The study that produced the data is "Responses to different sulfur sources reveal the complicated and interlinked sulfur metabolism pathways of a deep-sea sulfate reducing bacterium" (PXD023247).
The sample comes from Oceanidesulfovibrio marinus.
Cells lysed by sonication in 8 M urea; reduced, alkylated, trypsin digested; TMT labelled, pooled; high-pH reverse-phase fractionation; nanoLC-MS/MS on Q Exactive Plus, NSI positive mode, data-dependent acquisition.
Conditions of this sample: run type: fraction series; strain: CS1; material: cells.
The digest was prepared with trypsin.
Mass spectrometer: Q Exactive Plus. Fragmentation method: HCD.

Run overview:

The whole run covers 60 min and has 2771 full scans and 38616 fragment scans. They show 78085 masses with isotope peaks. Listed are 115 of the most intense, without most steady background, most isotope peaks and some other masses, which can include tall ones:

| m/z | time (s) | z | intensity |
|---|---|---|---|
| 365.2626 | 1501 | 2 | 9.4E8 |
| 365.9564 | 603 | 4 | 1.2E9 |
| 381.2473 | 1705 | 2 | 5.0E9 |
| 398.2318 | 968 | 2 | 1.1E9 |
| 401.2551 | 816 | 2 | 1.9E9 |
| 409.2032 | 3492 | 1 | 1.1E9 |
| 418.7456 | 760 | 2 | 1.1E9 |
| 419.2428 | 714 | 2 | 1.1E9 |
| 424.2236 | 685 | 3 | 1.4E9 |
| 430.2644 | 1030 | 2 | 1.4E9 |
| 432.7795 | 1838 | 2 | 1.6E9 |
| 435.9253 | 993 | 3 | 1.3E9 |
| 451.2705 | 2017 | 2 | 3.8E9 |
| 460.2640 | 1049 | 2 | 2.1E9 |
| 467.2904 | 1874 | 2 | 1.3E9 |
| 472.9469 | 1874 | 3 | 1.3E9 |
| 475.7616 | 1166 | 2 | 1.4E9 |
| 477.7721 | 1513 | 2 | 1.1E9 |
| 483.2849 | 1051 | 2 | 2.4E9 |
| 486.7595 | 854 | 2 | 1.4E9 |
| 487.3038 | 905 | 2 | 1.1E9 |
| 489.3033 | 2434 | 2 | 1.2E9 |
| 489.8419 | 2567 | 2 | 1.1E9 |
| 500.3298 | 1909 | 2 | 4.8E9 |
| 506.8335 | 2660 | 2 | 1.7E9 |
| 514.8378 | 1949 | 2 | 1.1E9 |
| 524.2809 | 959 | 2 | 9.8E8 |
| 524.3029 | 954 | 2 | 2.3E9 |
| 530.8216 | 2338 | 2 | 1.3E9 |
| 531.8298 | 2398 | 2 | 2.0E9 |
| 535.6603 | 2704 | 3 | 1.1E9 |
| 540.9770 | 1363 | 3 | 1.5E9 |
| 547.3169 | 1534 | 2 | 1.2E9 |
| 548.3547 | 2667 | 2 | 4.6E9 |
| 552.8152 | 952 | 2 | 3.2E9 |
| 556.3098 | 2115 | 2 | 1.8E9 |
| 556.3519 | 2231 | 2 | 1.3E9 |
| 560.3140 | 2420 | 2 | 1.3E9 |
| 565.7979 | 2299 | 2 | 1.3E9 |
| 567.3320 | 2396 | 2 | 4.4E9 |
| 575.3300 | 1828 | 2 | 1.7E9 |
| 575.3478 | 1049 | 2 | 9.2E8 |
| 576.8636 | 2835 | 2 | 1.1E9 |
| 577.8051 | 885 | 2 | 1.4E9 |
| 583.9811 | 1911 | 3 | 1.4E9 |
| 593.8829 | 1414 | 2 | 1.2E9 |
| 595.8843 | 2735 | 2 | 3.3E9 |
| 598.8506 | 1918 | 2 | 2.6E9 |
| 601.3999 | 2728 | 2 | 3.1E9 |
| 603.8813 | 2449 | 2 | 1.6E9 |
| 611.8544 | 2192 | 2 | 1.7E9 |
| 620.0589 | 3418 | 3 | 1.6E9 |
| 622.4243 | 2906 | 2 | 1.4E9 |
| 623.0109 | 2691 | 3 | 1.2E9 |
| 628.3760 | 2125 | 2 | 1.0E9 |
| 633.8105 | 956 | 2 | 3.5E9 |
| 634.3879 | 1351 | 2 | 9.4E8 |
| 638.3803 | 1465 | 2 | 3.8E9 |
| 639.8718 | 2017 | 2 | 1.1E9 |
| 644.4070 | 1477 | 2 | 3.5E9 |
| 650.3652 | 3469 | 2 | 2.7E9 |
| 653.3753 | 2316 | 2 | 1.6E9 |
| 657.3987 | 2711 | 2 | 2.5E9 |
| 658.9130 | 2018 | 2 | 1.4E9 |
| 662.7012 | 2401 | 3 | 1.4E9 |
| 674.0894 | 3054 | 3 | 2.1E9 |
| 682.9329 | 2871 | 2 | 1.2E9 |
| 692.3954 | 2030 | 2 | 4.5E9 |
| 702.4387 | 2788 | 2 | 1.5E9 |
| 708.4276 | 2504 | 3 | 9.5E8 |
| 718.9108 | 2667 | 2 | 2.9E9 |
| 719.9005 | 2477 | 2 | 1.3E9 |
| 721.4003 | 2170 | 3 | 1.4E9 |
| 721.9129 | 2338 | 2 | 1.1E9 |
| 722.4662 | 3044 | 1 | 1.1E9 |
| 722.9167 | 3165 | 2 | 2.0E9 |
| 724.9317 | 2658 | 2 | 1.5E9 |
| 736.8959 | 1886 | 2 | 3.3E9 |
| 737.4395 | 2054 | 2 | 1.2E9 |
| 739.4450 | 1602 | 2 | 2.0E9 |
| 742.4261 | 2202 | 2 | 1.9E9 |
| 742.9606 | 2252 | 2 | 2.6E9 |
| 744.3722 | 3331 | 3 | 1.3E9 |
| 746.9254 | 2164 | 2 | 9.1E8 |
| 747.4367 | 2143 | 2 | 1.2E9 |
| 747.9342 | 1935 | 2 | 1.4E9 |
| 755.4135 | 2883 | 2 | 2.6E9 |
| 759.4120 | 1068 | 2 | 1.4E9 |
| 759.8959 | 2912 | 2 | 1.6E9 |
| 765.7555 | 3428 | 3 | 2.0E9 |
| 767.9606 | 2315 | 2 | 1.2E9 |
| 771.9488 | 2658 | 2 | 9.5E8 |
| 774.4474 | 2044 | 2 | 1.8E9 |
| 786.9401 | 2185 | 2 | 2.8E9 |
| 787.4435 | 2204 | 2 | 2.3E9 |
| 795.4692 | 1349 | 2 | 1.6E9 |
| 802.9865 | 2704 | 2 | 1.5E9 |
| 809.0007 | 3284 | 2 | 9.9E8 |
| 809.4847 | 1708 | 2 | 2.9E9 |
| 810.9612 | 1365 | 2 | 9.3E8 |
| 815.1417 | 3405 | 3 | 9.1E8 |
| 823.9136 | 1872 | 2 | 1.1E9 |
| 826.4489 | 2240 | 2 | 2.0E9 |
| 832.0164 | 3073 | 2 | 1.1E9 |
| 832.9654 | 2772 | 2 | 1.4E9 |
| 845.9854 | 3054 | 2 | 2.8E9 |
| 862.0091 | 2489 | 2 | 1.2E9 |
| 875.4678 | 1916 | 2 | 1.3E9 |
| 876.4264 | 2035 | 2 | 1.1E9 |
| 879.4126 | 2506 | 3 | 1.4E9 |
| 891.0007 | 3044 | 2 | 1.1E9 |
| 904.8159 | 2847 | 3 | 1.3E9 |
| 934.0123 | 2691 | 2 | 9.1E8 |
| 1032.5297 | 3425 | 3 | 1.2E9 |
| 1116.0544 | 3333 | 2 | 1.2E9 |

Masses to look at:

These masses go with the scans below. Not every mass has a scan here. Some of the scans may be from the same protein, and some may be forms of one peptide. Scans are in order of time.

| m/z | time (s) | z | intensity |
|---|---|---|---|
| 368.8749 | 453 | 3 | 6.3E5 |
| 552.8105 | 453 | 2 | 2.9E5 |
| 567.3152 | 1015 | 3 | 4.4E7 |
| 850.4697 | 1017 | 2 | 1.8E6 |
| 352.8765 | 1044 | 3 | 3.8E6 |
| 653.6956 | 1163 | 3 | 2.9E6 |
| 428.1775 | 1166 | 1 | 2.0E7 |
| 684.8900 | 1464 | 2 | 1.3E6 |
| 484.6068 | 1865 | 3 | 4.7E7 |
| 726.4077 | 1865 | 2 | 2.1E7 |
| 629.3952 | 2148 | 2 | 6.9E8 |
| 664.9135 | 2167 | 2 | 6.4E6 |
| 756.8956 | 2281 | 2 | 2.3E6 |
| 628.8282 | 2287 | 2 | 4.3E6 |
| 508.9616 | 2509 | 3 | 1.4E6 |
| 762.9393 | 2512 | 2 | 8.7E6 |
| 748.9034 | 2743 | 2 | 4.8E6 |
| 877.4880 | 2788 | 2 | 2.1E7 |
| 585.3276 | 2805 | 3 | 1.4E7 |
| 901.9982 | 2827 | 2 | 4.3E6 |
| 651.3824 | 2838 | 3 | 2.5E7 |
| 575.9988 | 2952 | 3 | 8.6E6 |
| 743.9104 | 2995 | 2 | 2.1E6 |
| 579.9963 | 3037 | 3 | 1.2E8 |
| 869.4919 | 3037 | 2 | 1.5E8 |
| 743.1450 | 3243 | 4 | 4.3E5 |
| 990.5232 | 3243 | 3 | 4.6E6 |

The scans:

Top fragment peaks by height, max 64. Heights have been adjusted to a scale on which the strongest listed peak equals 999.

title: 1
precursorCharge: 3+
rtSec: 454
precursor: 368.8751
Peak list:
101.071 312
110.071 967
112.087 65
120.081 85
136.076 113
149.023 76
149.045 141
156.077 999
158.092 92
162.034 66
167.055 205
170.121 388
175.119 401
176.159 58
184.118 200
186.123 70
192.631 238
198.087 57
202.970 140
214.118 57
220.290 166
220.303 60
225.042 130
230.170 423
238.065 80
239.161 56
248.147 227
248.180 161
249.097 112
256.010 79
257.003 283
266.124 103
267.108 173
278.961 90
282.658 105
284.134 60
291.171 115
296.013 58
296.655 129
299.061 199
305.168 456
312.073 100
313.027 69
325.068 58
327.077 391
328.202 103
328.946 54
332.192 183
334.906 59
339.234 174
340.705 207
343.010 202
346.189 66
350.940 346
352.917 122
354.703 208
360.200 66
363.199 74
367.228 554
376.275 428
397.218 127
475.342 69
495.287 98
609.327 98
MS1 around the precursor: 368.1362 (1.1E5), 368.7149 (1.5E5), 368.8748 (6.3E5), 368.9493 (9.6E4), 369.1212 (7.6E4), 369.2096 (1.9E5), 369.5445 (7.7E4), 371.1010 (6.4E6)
Proposed peptides:
1. (+229.16)-HQNVLQH (95%)
From: DUF1722 domain-containing protein (DQK91_11510, A0A6P1ZGQ4)
Interpreted peaks: {"156.08": "y1", "284.13": "y2", "397.22": "y3", "367.23": "b1", "184.12": "b1 2+", "495.29": "b2", "248.15": "b2 2+", "609.33": "b3", "305.17": "b3 2+", "354.70": "b4 2+", "266.12": "y2-H2O", "267.11": "y2-NH3", "296.66": "b3-NH3 2+", "346.19": "b4-NH3 2+", "339.23": "a1", "363.20": "precursor-NH3 3+", "101.07": "immonium Q", "110.07": "immonium H", "230.17": "tag ion"}

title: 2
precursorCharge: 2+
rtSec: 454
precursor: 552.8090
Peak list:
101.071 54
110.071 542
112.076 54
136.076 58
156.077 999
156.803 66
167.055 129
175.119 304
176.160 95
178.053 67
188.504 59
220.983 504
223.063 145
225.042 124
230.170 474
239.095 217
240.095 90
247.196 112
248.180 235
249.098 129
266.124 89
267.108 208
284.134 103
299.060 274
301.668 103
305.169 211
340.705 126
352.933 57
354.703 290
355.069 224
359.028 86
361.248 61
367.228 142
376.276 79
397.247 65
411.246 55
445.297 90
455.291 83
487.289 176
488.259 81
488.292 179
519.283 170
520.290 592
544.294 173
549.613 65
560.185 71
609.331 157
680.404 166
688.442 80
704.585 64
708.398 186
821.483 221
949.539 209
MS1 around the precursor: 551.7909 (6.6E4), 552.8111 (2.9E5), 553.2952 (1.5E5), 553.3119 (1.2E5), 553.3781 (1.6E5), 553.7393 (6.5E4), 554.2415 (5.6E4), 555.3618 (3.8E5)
The same neutral mass as scan 1, at another charge and at about the same time. The peaks in common include that scan's b1, b3, b4 2+, y1 and y2.
Proposed peptides:
1. (+229.16)-HQNVLQH (95%)
From: DUF1722 domain-containing protein (DQK91_11510, A0A6P1ZGQ4)
Interpreted peaks: {"156.08": "y1", "284.13": "y2", "367.23": "b1", "609.33": "b3", "708.40": "b4", "354.70": "b4 2+", "821.48": "b5", "411.25": "b5 2+", "949.54": "b6", "266.12": "y2-H2O", "267.11": "y2-NH3", "680.40": "a4", "544.29": "precursor-NH3 2+", "101.07": "immonium Q", "110.07": "immonium H", "230.17": "tag ion"}

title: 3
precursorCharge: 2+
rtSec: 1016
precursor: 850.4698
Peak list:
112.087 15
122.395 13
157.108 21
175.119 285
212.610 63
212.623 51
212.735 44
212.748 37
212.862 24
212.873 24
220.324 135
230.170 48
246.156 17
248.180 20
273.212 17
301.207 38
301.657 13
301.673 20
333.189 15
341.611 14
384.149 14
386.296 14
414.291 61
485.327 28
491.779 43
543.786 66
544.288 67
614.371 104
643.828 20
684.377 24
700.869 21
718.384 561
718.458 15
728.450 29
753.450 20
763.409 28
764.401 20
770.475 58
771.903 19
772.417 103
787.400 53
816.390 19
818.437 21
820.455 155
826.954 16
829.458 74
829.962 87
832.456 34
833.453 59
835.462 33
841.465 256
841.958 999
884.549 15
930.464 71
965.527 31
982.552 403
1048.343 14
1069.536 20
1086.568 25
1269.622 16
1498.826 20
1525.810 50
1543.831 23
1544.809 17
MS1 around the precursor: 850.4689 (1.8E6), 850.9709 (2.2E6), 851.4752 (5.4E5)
Proposed peptides:
1. (+229.16)-AIAERPDSQGLSAR (99%)
From: Mechanosensitive ion channel (E8L03_12145, A0ABX6NHK5)
Interpreted peaks: {"175.12": "y1", "246.16": "y2", "333.19": "y3", "718.38": "y7", "930.46": "y9", "1086.57": "y10", "543.79": "y10 2+", "643.83": "y12 2+", "301.21": "b1", "414.29": "b2", "485.33": "b3", "614.37": "b4", "770.48": "b5", "982.55": "b7", "491.78": "b7 2+", "684.38": "b11 2+", "1525.81": "b13", "763.41": "b13 2+", "157.11": "y1-H2O", "816.39": "y8-NH3", "1069.54": "y10-NH3", "1269.62": "y12-NH3", "753.45": "b5-NH3", "965.53": "b7-NH3", "273.21": "a1", "386.30": "a2", "841.47": "precursor-H2O 2+", "841.96": "precursor-NH3 2+", "112.09": "immonium R-NH3", "230.17": "tag ion", "544.29": "y10 2+ isotope"}

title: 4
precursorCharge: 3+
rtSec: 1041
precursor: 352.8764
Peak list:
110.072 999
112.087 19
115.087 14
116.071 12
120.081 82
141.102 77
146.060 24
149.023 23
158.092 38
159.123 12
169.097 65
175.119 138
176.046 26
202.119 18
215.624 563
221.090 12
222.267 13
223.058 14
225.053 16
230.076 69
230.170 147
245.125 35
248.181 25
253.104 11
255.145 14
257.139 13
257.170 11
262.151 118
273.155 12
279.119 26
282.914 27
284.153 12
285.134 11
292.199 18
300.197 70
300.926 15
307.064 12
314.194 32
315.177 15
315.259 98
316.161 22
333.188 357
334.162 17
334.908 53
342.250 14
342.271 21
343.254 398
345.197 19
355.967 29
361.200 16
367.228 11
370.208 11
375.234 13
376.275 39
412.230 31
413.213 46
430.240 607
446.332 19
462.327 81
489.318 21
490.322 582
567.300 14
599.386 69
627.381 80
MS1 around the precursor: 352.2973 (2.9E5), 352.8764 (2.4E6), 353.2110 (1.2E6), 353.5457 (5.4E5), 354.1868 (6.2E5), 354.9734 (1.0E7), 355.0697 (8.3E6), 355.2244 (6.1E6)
Proposed peptides:
1. (+229.16)-IFHPASR (99%)
From: N-(5'-phosphoribosyl)anthranilate isomerase (trpF, A0A6P1ZNW3)
Interpreted peaks: {"175.12": "y1", "262.15": "y2", "333.19": "y3", "430.24": "y4", "215.62": "y4 2+", "567.30": "y5", "284.15": "y5 2+", "343.25": "b1", "490.32": "b2", "627.38": "b3", "314.19": "b3 2+", "158.09": "y1-NH3", "245.13": "y2-NH3", "315.18": "y3-H2O", "316.16": "y3-NH3", "412.23": "y4-H2O", "413.21": "y4-NH3", "315.26": "a1", "462.33": "a2", "599.39": "a3", "141.10": "int PA-CO", "169.10": "int PA", "257.14": "int FH-CO", "285.13": "int FH", "110.07": "immonium H", "112.09": "immonium R-NH3", "120.08": "immonium F", "230.17": "tag ion"}

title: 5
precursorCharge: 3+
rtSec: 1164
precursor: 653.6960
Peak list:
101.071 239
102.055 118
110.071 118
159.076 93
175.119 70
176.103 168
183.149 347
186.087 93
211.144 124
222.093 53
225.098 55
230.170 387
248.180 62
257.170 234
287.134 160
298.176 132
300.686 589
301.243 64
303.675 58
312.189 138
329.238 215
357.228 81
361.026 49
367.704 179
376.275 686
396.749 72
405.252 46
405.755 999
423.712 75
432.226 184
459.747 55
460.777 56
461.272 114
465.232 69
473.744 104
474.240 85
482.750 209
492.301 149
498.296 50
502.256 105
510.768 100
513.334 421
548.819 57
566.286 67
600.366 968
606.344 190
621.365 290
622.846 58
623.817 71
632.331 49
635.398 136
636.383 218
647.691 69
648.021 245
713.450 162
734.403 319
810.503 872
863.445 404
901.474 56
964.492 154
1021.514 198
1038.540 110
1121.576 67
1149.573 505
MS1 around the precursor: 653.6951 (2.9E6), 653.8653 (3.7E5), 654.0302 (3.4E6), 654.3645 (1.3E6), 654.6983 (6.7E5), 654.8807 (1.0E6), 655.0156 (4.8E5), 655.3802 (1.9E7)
Proposed peptides:
1. (+229.16)-VYNQETGQPISHK(+229.16) (99%)
From: DUF1722 domain-containing protein (DQK91_11510, A0A6P1ZGQ4)
Interpreted peaks: {"376.28": "y1", "513.33": "y2", "257.17": "y2 2+", "600.37": "y3", "300.69": "y3 2+", "713.45": "y4", "357.23": "y4 2+", "810.50": "y5", "405.76": "y5 2+", "498.30": "y7 2+", "548.82": "y8 2+", "329.24": "b1", "492.30": "b2", "606.34": "b3", "734.40": "b4", "863.45": "b5", "964.49": "b6", "1021.51": "b7", "1149.57": "b8", "396.75": "y5-H2O 2+", "460.78": "y6-H2O 2+", "461.27": "y6-NH3 2+", "301.24": "a1", "1121.58": "a8", "647.69": "precursor-H2O 3+", "648.02": "precursor-NH3 3+", "159.08": "int TG", "183.15": "int PI-CO", "186.09": "int GQ", "211.14": "int PI", "225.10": "int SH", "287.13": "int TGQ", "298.18": "int PIS", "101.07": "immonium Q", "102.06": "immonium E", "110.07": "immonium H", "230.17": "tag ion"}

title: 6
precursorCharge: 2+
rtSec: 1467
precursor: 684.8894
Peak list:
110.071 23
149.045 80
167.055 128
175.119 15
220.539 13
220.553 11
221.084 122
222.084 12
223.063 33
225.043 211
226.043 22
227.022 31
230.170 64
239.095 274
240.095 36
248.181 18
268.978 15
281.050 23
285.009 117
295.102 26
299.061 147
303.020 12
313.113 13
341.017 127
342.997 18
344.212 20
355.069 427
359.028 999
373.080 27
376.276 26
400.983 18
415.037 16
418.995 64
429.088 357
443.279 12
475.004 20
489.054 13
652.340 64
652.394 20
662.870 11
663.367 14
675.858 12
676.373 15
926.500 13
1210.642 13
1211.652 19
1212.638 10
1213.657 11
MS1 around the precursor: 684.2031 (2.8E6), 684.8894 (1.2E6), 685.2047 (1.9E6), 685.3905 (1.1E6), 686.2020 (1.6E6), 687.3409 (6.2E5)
Proposed peptides:
1. (+229.16)-NVGYMAQK(+229.16) (90%)
From: ABC transporter ATP-binding protein (DQK91_18475, A0A6P1ZCV1)
Interpreted peaks: {"376.28": "y1", "926.50": "y6", "344.21": "b1", "443.28": "b2", "663.37": "b4", "676.37": "precursor-NH3 2+", "230.17": "tag ion"}

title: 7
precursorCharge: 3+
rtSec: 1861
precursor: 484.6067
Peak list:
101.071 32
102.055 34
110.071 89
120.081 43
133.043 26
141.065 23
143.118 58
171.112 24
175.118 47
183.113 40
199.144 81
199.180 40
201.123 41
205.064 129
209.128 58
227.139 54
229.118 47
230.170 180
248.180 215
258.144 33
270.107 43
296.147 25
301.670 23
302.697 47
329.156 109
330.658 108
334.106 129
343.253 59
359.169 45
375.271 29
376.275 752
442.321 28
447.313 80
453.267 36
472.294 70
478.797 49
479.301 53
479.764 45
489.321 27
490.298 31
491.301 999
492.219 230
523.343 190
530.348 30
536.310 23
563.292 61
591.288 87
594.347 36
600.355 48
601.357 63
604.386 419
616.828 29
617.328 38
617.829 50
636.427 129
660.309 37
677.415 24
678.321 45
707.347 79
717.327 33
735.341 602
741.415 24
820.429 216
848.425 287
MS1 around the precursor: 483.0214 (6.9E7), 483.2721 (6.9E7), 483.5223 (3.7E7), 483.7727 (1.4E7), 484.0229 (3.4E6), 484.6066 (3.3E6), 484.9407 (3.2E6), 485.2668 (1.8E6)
Proposed peptides:
1. RGDYVSGLLDK(+229.16) (99%)
From: Superoxide dismutase (E8L03_16435, A0ABX6NL54)
Interpreted peaks: {"376.28": "y1", "491.30": "y2", "604.39": "y3", "302.70": "y3 2+", "329.16": "b3", "492.22": "b4", "591.29": "b5", "296.15": "b5 2+", "678.32": "b6", "735.34": "b7", "848.43": "b8", "660.31": "b6-H2O", "330.66": "b6-H2O 2+", "717.33": "b7-H2O", "359.17": "b7-H2O 2+", "563.29": "a5", "707.35": "a7", "820.43": "a8", "143.12": "int GL-CO", "171.11": "int GL", "201.12": "int LD-CO", "229.12": "int LD", "258.14": "int SGL", "230.17": "tag ion"}

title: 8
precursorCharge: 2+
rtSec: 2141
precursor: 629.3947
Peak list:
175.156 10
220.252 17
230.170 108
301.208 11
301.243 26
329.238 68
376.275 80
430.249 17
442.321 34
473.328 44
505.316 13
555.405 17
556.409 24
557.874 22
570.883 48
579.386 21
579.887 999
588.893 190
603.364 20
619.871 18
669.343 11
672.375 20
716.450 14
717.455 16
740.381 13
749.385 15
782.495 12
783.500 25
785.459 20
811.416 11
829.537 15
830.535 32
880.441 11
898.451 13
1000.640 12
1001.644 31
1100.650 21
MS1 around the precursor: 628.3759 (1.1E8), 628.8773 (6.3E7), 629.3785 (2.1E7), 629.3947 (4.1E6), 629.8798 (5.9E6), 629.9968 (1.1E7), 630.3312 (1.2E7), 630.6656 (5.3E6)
Proposed peptides:
1. (+229.16)-AEIELPK(+229.16) (75%)
From: Superoxide dismutase (E8L03_16435, A0ABX6NL54), if the peptide is right
Interpreted peaks: {"376.28": "y1", "473.33": "y2", "301.21": "b1", "430.25": "b2", "672.38": "b4", "785.46": "b5", "230.17": "tag ion"}

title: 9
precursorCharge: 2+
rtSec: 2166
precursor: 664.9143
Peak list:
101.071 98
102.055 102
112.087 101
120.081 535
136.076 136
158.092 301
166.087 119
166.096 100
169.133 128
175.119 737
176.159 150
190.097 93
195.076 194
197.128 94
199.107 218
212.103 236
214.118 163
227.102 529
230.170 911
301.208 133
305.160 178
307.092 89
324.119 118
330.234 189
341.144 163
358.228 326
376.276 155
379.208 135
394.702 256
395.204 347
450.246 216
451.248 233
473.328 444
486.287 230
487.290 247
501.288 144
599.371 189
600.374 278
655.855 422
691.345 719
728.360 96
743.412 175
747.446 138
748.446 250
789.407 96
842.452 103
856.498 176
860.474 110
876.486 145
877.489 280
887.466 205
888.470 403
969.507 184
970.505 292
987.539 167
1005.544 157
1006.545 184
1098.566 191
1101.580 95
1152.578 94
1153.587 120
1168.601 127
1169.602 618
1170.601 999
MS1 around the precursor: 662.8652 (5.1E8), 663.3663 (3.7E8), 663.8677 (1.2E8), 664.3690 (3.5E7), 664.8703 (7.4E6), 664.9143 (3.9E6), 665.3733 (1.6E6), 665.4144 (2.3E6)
Proposed peptides:
1. (+229.16)-AAEIELPK(+229.16) (90%)
From: Superoxide dismutase (E8L03_16435, A0ABX6NL54)
Interpreted peaks: {"376.28": "y1", "473.33": "y2", "358.23": "y4 2+", "301.21": "b1", "501.29": "b3", "743.41": "b5", "856.50": "b6", "102.06": "immonium E", "230.17": "tag ion"}

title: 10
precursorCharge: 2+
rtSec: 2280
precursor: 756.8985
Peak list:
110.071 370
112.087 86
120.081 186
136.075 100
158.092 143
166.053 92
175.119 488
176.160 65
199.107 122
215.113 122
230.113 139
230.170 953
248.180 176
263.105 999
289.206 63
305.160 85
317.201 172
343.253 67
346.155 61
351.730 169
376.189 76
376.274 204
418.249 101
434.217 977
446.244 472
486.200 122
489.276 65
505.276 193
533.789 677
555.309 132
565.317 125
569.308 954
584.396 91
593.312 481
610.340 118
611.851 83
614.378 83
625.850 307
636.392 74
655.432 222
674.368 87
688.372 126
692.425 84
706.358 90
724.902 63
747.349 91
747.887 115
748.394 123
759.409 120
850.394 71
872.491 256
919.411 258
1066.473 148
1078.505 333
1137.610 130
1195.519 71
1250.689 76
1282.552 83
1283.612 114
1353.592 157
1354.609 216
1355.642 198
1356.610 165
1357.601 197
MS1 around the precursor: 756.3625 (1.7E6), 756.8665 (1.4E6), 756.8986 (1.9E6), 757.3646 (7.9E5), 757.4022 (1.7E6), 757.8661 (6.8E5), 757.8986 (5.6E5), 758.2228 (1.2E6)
Proposed peptides:
1. (+229.16)-ETLDALHGALPM(+15.99) (99%)
From: phosphoglycolate phosphatase (DQK91_00895, A0A6P1ZPN8)
Interpreted peaks: {"166.05": "y1", "263.11": "y2", "376.19": "y3", "688.37": "b4", "759.41": "b5", "872.49": "b6", "505.28": "b7 2+", "533.79": "b8 2+", "1137.61": "b9", "569.31": "b9 2+", "1250.69": "b10", "625.85": "b10 2+", "674.37": "b11 2+", "199.11": "y2-CH4SO", "724.90": "precursor-CH4SO 2+", "747.89": "precursor-H2O 2+", "110.07": "immonium H", "230.17": "tag ion", "748.39": "precursor-H2O 2+ isotope"}

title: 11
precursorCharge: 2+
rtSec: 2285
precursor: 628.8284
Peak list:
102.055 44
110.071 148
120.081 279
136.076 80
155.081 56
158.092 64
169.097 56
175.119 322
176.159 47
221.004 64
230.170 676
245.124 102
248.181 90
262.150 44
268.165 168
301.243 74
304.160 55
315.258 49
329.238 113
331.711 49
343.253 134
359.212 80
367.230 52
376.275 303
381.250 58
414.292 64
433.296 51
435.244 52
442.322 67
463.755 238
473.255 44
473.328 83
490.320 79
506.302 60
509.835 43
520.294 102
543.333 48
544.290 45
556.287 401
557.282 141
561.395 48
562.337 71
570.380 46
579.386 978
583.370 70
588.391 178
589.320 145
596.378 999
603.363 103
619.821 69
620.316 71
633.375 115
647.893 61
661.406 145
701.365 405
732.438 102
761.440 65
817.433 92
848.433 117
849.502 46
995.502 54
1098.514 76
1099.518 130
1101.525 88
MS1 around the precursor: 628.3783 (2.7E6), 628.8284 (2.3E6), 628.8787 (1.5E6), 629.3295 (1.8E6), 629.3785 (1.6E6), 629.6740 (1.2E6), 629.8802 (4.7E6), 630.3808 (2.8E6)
Proposed peptides:
1. (+229.16)-ENLDFFSR (99%)
From: ABC transporter ATP-binding protein (DQK91_18475, A0A6P1ZCV1)
Interpreted peaks: {"175.12": "y1", "262.15": "y2", "556.29": "y4", "359.21": "b1", "473.26": "b2", "701.37": "b4", "848.43": "b5", "995.50": "b6", "158.09": "y1-NH3", "245.12": "y2-NH3", "619.82": "precursor-H2O 2+", "620.32": "precursor-NH3 2+", "102.06": "immonium E", "120.08": "immonium F", "230.17": "tag ion"}

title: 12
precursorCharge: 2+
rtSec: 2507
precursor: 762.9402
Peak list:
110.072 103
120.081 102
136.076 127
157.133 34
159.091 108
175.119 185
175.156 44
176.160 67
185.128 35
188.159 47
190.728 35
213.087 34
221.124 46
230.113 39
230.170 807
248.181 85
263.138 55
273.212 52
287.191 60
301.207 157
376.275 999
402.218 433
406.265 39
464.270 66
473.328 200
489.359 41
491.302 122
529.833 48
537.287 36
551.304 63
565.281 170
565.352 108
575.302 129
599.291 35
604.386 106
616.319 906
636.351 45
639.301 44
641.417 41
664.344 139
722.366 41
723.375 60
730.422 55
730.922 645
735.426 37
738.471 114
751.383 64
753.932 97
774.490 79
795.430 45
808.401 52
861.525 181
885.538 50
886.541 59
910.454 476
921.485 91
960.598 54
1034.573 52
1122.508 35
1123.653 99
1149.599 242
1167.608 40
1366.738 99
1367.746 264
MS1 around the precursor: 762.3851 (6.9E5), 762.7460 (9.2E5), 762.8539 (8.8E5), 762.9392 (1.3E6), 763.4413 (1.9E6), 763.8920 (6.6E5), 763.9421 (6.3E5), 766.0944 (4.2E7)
Against scan 7, this peptide measures about 73.07 Da heavier. Recurring here: that scan's y1, y2 and y3. Shifted by that mass: scan 7's b3 to 402.22 (b2 here), b4 to 565.28 (b3 here), b5 to 664.34 (b4 here), b6 to 751.38 (b5 here), b7 to 808.40 (b6 here).
Proposed peptides:
1. (+229.16)-GDYVSGLLDK(+229.16) (99%)
From: Superoxide dismutase (E8L03_16435, A0ABX6NL54)
Interpreted peaks: {"376.28": "y1", "491.30": "y2", "604.39": "y3", "774.49": "y5", "861.53": "y6", "960.60": "y7", "1123.65": "y8", "287.19": "b1", "402.22": "b2", "565.28": "b3", "664.34": "b4", "751.38": "b5", "808.40": "b6", "921.49": "b7", "1034.57": "b8", "1149.60": "b9", "537.29": "a3", "636.35": "a4", "753.93": "precursor-H2O 2+", "136.08": "immonium Y", "230.17": "tag ion"}
Probably mixed in: (+229.16)-AYSLMDPSWAR (2+), giving y1 175.12, b2 464.27, b3 551.30, y5 616.32, b5 795.43, b6 910.45

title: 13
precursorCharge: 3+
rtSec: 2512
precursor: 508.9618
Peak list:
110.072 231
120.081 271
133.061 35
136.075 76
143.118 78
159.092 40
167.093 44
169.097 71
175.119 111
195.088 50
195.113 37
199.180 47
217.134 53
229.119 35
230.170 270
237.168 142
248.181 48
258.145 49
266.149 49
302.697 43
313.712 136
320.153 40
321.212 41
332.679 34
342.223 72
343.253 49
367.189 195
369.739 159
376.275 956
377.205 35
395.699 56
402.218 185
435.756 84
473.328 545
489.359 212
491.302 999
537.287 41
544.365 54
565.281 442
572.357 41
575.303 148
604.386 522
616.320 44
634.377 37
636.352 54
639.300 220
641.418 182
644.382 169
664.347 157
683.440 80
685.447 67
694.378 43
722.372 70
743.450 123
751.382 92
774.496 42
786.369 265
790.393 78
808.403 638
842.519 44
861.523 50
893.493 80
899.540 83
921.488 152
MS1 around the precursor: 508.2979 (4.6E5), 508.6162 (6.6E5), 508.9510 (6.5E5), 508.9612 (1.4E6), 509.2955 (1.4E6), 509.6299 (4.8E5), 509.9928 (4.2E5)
Same neutral mass as scan 12, in a different charge state and at about the same time. Shared peaks include scan 12's b5, b6, b7, y1, y2, y3, y5 and y6.
Proposed peptides:
1. (+229.16)-GDYVSGLLDK(+229.16) (99%)
From: Superoxide dismutase (E8L03_16435, A0ABX6NL54)
Interpreted peaks: {"376.28": "y1", "491.30": "y2", "604.39": "y3", "302.70": "y3 2+", "774.50": "y5", "861.52": "y6", "402.22": "b2", "565.28": "b3", "664.35": "b4", "751.38": "b5", "808.40": "b6", "921.49": "b7", "790.39": "b6-H2O", "537.29": "a3", "636.35": "a4", "893.49": "a7", "229.12": "int LD", "258.15": "int SGL", "136.08": "immonium Y", "230.17": "tag ion"}

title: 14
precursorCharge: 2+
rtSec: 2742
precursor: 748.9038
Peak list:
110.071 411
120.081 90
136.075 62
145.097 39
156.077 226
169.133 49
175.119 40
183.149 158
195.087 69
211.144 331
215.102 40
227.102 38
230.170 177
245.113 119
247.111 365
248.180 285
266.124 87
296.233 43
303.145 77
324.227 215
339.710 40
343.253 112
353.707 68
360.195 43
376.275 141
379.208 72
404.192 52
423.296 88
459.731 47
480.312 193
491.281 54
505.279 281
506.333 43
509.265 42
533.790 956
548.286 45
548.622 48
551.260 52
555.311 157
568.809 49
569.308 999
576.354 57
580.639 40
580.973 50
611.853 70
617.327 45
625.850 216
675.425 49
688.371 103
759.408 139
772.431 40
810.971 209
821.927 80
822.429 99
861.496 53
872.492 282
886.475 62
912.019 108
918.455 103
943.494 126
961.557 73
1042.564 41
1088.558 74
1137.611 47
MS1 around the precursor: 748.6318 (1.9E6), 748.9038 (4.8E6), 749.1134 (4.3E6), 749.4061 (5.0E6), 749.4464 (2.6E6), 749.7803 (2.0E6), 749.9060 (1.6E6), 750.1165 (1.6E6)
Compared with scan 10, the neutral mass is about 15.99 Da lighter. The peaks in common include that scan's b4, b5, b6, b7 2+, b8 2+, b9, b9 2+ and b10 2+. Moved by the same mass: scan 10's y2 to 247.11, y3 to 360.20.
Proposed peptides:
1. (+229.16)-ETLDALHGALPM (98%)
From: phosphoglycolate phosphatase (DQK91_00895, A0A6P1ZPN8)
Interpreted peaks: {"247.11": "y2", "360.20": "y3", "688.37": "b4", "759.41": "b5", "872.49": "b6", "505.28": "b7 2+", "533.79": "b8 2+", "1137.61": "b9", "569.31": "b9 2+", "625.85": "b10 2+", "183.15": "int LP-CO", "195.09": "int HG", "211.14": "int LP", "266.12": "int HGA", "379.21": "int ALHG", "110.07": "immonium H", "230.17": "tag ion"}

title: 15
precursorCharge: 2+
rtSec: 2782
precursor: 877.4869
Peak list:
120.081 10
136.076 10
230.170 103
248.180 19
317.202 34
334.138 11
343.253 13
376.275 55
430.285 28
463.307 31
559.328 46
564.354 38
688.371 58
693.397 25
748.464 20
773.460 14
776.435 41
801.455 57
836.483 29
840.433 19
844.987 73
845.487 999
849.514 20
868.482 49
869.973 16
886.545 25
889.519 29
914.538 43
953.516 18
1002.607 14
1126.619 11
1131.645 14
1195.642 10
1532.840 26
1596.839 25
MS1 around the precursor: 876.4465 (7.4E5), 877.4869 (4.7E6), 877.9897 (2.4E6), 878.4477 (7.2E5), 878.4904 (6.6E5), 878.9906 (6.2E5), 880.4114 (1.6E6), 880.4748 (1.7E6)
Proposed peptides:
1. (+229.16)-SLEEIIM(+15.99)ETSK(+229.16) (99%)
From: Superoxide dismutase (E8L03_16435, A0ABX6NL54)
Interpreted peaks: {"376.28": "y1", "463.31": "y2", "564.35": "y3", "693.40": "y4", "840.43": "y5", "953.52": "y6", "1195.64": "y8", "317.20": "b1", "430.29": "b2", "559.33": "b3", "688.37": "b4", "801.46": "b5", "914.54": "b6", "776.44": "y5-CH4SO", "889.52": "y6-CH4SO", "1002.61": "y7-CH4SO", "1131.65": "y8-CH4SO", "1126.62": "b8-CH4SO", "773.46": "a5", "886.55": "a6", "845.49": "precursor-CH4SO 2+", "868.48": "precursor-H2O 2+", "230.17": "tag ion"}

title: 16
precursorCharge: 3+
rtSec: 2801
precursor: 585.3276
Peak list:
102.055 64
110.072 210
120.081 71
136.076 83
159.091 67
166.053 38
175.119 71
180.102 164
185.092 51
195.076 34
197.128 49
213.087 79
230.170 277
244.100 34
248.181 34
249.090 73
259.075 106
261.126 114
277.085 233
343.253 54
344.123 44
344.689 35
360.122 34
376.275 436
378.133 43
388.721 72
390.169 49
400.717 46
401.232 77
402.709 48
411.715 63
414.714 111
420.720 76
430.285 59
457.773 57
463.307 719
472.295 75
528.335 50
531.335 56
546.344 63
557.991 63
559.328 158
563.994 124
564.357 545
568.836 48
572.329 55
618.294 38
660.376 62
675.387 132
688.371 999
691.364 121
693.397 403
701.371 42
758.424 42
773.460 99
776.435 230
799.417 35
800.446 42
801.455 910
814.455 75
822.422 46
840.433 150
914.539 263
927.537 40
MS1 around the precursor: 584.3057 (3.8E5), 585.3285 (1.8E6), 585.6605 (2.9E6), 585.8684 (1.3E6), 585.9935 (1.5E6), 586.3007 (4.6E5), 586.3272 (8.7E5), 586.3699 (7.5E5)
The same neutral mass as scan 15, at another charge and at about the same time. Recurring here: that scan's b4, b5, b6, y1, y2, y3, y4 and y5.
Proposed peptides:
1. (+229.16)-SLEEIIM(+15.99)ETSK(+229.16) (98%)
From: Superoxide dismutase (E8L03_16435, A0ABX6NL54)
Interpreted peaks: {"376.28": "y1", "463.31": "y2", "564.36": "y3", "693.40": "y4", "840.43": "y5", "420.72": "y5 2+", "430.29": "b2", "559.33": "b3", "688.37": "b4", "801.46": "b5", "914.54": "b6", "546.34": "y3-H2O", "675.39": "y4-H2O", "776.44": "y5-CH4SO", "822.42": "y5-H2O", "388.72": "y5-CH4SO 2+", "411.72": "y5-H2O 2+", "531.34": "a3", "660.38": "a4", "773.46": "a5", "563.99": "precursor-CH4SO 3+", "249.09": "int M(+15.99)E-CO", "259.08": "int M(+15.99)E-H2O", "261.13": "int IM(+15.99)", "277.09": "int M(+15.99)E", "360.12": "int M(+15.99)ET-H2O", "378.13": "int M(+15.99)ET", "390.17": "int IM(+15.99)E", "102.06": "immonium E", "230.17": "tag ion"}

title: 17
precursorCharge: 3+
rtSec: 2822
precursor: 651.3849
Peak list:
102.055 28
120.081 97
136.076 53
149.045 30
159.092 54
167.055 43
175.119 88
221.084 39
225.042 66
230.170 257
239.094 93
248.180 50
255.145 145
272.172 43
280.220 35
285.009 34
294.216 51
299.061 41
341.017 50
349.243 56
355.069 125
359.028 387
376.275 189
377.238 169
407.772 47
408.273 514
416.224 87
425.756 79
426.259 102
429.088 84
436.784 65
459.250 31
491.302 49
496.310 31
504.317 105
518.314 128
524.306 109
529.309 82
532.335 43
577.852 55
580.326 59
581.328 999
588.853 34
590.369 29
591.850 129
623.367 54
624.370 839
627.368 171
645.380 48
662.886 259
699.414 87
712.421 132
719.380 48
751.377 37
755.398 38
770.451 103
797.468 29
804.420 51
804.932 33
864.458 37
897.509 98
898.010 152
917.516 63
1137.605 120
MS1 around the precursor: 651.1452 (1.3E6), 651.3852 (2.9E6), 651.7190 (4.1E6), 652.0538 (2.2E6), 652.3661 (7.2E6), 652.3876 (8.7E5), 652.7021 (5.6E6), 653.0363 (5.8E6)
Proposed peptides:
1. (+229.16)-K(+229.16)LDGYFAAVLGSPR (99%)
From: phosphoglycolate phosphatase (DQK91_00895, A0A6P1ZPN8)
Interpreted peaks: {"175.12": "y1", "272.17": "y2", "416.22": "y4", "529.31": "y5", "699.41": "y7", "770.45": "y8", "917.52": "y9", "1137.61": "y11", "294.22": "b1 2+", "408.27": "b3 2+", "436.78": "b4 2+", "518.31": "b5 2+", "591.85": "b6 2+", "627.37": "b7 2+", "662.89": "b8 2+", "712.42": "b9 2+", "797.47": "b11 2+", "255.15": "y2-NH3", "645.38": "precursor-H2O 3+", "120.08": "immonium F", "136.08": "immonium Y", "230.17": "tag ion"}

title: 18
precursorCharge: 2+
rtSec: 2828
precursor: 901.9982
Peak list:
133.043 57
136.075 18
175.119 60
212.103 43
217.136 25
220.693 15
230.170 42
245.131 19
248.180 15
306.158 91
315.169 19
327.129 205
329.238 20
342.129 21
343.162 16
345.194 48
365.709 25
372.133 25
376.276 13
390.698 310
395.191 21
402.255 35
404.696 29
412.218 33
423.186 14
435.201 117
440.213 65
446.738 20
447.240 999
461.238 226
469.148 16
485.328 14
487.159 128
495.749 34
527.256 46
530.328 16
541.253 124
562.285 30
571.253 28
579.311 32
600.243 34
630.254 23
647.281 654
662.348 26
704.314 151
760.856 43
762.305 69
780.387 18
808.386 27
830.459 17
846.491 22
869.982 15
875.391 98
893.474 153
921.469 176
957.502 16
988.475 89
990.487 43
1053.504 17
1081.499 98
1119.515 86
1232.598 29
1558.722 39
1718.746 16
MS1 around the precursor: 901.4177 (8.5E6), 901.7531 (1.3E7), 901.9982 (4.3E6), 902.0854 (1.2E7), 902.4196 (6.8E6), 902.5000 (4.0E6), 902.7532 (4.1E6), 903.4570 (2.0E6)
Proposed peptides:
1. (+229.16)-VGVFVDQSPDEILR (90%)
From: N-(5'-phosphoribosyl)anthranilate isomerase (trpF, A0A6P1ZNW3)
Interpreted peaks: {"175.12": "y1", "530.33": "y4", "957.50": "y8", "329.24": "b1", "485.33": "b3", "846.49": "b6", "893.47": "precursor-NH3 2+", "230.17": "tag ion"}

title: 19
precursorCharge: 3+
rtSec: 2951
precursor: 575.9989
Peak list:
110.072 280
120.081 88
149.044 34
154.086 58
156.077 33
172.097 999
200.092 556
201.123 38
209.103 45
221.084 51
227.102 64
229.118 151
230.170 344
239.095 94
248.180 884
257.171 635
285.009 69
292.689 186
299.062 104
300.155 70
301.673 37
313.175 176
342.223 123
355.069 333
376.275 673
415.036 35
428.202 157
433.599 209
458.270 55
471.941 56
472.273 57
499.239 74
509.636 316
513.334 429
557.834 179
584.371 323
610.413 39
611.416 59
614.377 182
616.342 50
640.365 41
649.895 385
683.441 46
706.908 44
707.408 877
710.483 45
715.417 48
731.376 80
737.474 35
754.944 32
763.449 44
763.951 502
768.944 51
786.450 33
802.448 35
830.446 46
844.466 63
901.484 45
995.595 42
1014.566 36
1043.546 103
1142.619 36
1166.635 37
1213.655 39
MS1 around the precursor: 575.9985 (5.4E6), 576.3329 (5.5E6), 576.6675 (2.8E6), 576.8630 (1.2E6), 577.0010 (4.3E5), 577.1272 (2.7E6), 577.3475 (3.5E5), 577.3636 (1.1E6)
Proposed peptides: unknown

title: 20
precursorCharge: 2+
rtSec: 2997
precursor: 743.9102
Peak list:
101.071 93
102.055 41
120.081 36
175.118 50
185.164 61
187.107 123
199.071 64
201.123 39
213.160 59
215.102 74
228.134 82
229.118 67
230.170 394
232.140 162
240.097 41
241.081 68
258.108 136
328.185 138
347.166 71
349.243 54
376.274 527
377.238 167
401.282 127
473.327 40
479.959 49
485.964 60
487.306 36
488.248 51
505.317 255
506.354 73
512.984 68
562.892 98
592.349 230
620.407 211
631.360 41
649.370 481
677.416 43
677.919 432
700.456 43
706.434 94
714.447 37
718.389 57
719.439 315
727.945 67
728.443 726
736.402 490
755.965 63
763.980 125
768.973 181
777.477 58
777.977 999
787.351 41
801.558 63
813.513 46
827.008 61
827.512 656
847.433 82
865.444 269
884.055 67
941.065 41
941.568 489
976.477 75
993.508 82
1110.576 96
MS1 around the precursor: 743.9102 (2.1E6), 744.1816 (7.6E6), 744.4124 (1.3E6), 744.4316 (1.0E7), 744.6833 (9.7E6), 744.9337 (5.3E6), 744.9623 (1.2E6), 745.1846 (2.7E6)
Proposed peptides:
1. (+229.16)-FPLLPVEDDGR (90%)
From: DUF1722 domain-containing protein (DQK91_11510, A0A6P1ZGQ4)
Interpreted peaks: {"175.12": "y1", "232.14": "y2", "347.17": "y3", "787.35": "y7", "1110.58": "y10", "377.24": "b1", "700.46": "b4", "349.24": "a1", "102.06": "immonium E", "120.08": "immonium F", "230.17": "tag ion"}
Probably mixed in: (+229.16)-TLK(+229.16)PLLDDTVVIDVQESGSEK(+229.16) (4+), giving y1 376.27, y2 505.32, y3 592.35, y4 649.37, y5 736.40, b3 801.56, y6 865.44, y7 993.51

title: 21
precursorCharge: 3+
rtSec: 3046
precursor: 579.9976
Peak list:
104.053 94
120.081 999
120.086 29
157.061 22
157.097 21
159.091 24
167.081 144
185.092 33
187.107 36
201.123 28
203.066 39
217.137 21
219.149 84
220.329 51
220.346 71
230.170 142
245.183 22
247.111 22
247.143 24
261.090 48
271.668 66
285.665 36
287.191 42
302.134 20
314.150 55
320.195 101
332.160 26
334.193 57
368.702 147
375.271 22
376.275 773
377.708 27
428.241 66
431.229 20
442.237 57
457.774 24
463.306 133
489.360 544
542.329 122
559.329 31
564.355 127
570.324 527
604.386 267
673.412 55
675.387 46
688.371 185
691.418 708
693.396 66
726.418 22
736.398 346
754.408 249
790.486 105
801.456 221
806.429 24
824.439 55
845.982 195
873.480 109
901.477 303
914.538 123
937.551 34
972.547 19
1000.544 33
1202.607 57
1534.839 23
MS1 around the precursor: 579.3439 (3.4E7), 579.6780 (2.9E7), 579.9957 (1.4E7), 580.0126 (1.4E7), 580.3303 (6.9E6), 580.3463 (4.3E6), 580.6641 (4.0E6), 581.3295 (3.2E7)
Against scan 15, this peptide measures about 15.99 Da lighter. Recurring here: scan 15's b3, b4, b5, b6, y1, y2, y3 and y4. Shifted by that mass: scan 15's y5 to 824.44.
Proposed peptides:
1. (+229.16)-SLEEIIMETSK(+229.16) (99%)
From: Superoxide dismutase (E8L03_16435, A0ABX6NL54)
Interpreted peaks: {"376.28": "y1", "463.31": "y2", "564.36": "y3", "693.40": "y4", "824.44": "y5", "559.33": "b3", "688.37": "b4", "801.46": "b5", "914.54": "b6", "675.39": "y4-H2O", "806.43": "y5-H2O", "104.05": "immonium M", "230.17": "tag ion"}

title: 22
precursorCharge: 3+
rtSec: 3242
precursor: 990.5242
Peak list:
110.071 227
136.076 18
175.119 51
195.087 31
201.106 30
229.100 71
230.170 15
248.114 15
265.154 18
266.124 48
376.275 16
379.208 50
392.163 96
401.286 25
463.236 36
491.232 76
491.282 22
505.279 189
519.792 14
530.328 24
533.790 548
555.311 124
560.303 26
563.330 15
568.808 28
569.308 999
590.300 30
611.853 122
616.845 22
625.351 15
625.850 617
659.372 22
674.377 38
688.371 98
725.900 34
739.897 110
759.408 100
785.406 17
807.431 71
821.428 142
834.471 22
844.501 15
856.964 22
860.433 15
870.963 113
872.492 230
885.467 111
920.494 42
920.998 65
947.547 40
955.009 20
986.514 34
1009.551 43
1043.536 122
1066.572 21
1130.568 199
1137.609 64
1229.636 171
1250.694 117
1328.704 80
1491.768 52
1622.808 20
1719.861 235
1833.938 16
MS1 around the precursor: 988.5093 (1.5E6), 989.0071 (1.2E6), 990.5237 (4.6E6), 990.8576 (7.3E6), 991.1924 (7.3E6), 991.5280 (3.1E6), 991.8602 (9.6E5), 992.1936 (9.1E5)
Against scan 14, this peptide measures about 1472.76 Da heavier. Recurring here: scan 14's b4, b5, b6, b7 2+, b8 2+, b9, b9 2+ and b10 2+. Moved by the same mass: scan 14's y2 to 1719.86 (y15 here).
Proposed peptides:
1. (+229.16)-ETLDALHGALPMYVVSGTPEEELLR (99%)
From: phosphoglycolate phosphatase (DQK91_00895, A0A6P1ZPN8)
Interpreted peaks: {"175.12": "y1", "401.29": "y3", "530.33": "y4", "659.37": "y5", "885.47": "y7", "986.51": "y8", "1043.54": "y9", "1130.57": "y10", "1229.64": "y11", "1328.70": "y12", "1491.77": "y13", "1622.81": "y14", "1719.86": "y15", "860.43": "y15 2+", "688.37": "b4", "759.41": "b5", "872.49": "b6", "1009.55": "b7", "505.28": "b7 2+", "1066.57": "b8", "533.79": "b8 2+", "1137.61": "b9", "569.31": "b9 2+", "1250.69": "b10", "625.85": "b10 2+", "674.38": "b11 2+", "739.90": "b12 2+", "821.43": "b13 2+", "870.96": "b14 2+", "920.49": "b15 2+", "560.30": "b9-H2O 2+", "616.85": "b10-H2O 2+", "955.01": "b16-H2O 2+", "844.50": "a6", "195.09": "int HG", "201.11": "int PM-CO", "229.10": "int PM", "266.12": "int HGA", "379.21": "int ALHG", "392.16": "int PMY", "491.23": "int PMYV", "590.30": "int PMYVV", "110.07": "immonium H", "136.08": "immonium Y", "230.17": "tag ion", "921.00": "b15 2+ isotope"}

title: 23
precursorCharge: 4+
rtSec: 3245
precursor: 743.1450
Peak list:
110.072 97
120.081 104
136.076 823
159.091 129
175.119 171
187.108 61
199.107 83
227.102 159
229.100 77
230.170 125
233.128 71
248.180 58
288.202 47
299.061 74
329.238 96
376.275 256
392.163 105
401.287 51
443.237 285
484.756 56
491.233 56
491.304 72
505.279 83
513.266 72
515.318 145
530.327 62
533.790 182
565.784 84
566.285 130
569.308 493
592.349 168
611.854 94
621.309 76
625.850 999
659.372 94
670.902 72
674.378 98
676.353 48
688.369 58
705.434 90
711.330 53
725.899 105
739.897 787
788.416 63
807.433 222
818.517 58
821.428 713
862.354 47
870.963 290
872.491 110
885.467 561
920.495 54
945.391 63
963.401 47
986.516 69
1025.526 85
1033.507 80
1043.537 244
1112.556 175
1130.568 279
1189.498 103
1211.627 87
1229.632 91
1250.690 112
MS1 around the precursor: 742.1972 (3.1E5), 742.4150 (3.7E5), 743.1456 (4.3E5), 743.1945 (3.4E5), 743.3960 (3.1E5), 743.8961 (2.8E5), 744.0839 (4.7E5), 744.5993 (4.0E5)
The same neutral mass as scan 22, in a different charge state and at about the same time. Shared peaks include that scan's y3, y4, y5, y7, y8, y9, y10 and y11.
Proposed peptides:
1. (+229.16)-ETLDALHGALPMYVVSGTPEEELLR (99%)
From: phosphoglycolate phosphatase (DQK91_00895, A0A6P1ZPN8)
Interpreted peaks: {"175.12": "y1", "288.20": "y2", "401.29": "y3", "530.33": "y4", "659.37": "y5", "788.42": "y6", "885.47": "y7", "443.24": "y7 2+", "986.52": "y8", "1043.54": "y9", "1130.57": "y10", "565.78": "y10 2+", "1229.63": "y11", "688.37": "b4", "872.49": "b6", "505.28": "b7 2+", "533.79": "b8 2+", "569.31": "b9 2+", "1250.69": "b10", "625.85": "b10 2+", "674.38": "b11 2+", "739.90": "b12 2+", "821.43": "b13 2+", "870.96": "b14 2+", "920.50": "b15 2+", "484.76": "y8-H2O 2+", "1025.53": "y9-H2O", "513.27": "y9-H2O 2+", "1112.56": "y10-H2O", "1211.63": "y11-H2O", "187.11": "int VS", "199.11": "int TP", "227.10": "int PE", "229.10": "int PM", "392.16": "int PMY", "491.23": "int PMYV", "110.07": "immonium H", "136.08": "immonium Y", "230.17": "tag ion"}

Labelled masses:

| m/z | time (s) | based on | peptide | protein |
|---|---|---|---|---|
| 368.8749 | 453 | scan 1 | (+229.16)-HQNVLQH | DUF1722 domain-containing protein (A0A6P1ZGQ4) |
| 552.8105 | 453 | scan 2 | (+229.16)-HQNVLQH | DUF1722 domain-containing protein (A0A6P1ZGQ4) |
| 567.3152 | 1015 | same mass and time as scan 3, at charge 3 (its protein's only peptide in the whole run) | (+229.16)-AIAERPDSQGLSAR | Mechanosensitive ion channel (A0ABX6NHK5) (rests on one peptide) |
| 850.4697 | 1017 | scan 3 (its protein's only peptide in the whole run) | (+229.16)-AIAERPDSQGLSAR | Mechanosensitive ion channel (A0ABX6NHK5) (rests on one peptide) |
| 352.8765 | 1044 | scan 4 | (+229.16)-IFHPASR | trpF |
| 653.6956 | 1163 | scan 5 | (+229.16)-VYNQETGQPISHK(+229.16) | DUF1722 domain-containing protein (A0A6P1ZGQ4) |
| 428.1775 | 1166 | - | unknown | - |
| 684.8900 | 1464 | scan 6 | (+229.16)-NVGYMAQK(+229.16) | ABC transporter ATP-binding protein (A0A6P1ZCV1) |
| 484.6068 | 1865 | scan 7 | RGDYVSGLLDK(+229.16) | Superoxide dismutase (A0ABX6NL54) |
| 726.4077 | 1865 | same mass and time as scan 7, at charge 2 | RGDYVSGLLDK(+229.16) | Superoxide dismutase (A0ABX6NL54) |
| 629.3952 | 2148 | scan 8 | (+229.16)-AEIELPK(+229.16) (uncertain) | Superoxide dismutase (A0ABX6NL54), if the peptide is right |
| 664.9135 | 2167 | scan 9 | (+229.16)-AAEIELPK(+229.16) | Superoxide dismutase (A0ABX6NL54) |
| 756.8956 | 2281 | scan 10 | (+229.16)-ETLDALHGALPM(+15.99) | phosphoglycolate phosphatase (A0A6P1ZPN8) |
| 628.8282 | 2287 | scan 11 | (+229.16)-ENLDFFSR | ABC transporter ATP-binding protein (A0A6P1ZCV1) |
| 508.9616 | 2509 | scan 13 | (+229.16)-GDYVSGLLDK(+229.16) | Superoxide dismutase (A0ABX6NL54) |
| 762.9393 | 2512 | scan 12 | (+229.16)-GDYVSGLLDK(+229.16) | Superoxide dismutase (A0ABX6NL54) |
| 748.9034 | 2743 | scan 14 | (+229.16)-ETLDALHGALPM | phosphoglycolate phosphatase (A0A6P1ZPN8) |
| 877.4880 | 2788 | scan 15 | (+229.16)-SLEEIIM(+15.99)ETSK(+229.16) | Superoxide dismutase (A0ABX6NL54) |
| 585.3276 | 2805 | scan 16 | (+229.16)-SLEEIIM(+15.99)ETSK(+229.16) | Superoxide dismutase (A0ABX6NL54) |
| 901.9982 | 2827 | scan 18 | (+229.16)-VGVFVDQSPDEILR | trpF |
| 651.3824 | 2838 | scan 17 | (+229.16)-K(+229.16)LDGYFAAVLGSPR | phosphoglycolate phosphatase (A0A6P1ZPN8) |
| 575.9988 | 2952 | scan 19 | unknown | - |
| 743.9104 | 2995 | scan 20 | (+229.16)-FPLLPVEDDGR | DUF1722 domain-containing protein (A0A6P1ZGQ4) |
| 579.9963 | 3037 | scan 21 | (+229.16)-SLEEIIMETSK(+229.16) | Superoxide dismutase (A0ABX6NL54) |
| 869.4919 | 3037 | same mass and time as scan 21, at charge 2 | (+229.16)-SLEEIIMETSK(+229.16) | Superoxide dismutase (A0ABX6NL54) |
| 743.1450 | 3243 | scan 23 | (+229.16)-ETLDALHGALPMYVVSGTPEEELLR | phosphoglycolate phosphatase (A0A6P1ZPN8) |
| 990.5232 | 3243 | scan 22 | (+229.16)-ETLDALHGALPMYVVSGTPEEELLR | phosphoglycolate phosphatase (A0A6P1ZPN8) |

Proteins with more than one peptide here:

- Scans 1, 2, 5 and 20: 3 peptides of DUF1722 domain-containing protein (DQK91_11510, A0A6P1ZGQ4). These scans cover residues 126-138, 151-161 and 252-258 of its 327 residues.
- Scans 4 and 18: 2 peptides of N-(5'-phosphoribosyl)anthranilate isomerase (trpF, A0A6P1ZNW3). These scans cover residues 34-40 and 59-72 of its 222 residues.
- Scans 6 and 11: 2 peptides of ABC transporter ATP-binding protein (DQK91_18475, A0A6P1ZCV1). These scans cover residues 401-408 and 419-426 of its 573 residues.
- Scans 7, 9, 12, 13, 15, 16 and 21: 4 peptides of Superoxide dismutase (E8L03_16435, A0ABX6NL54). These scans cover residues 41-48, 93-103 and 215-225 of its 239 residues. Scan 8 may belong here too.
- Scans 10, 14, 17, 22 and 23: 3 peptides of phosphoglycolate phosphatase (DQK91_00895, A0A6P1ZPN8). These scans cover residues 105-129 and 135-148 of its 216 residues.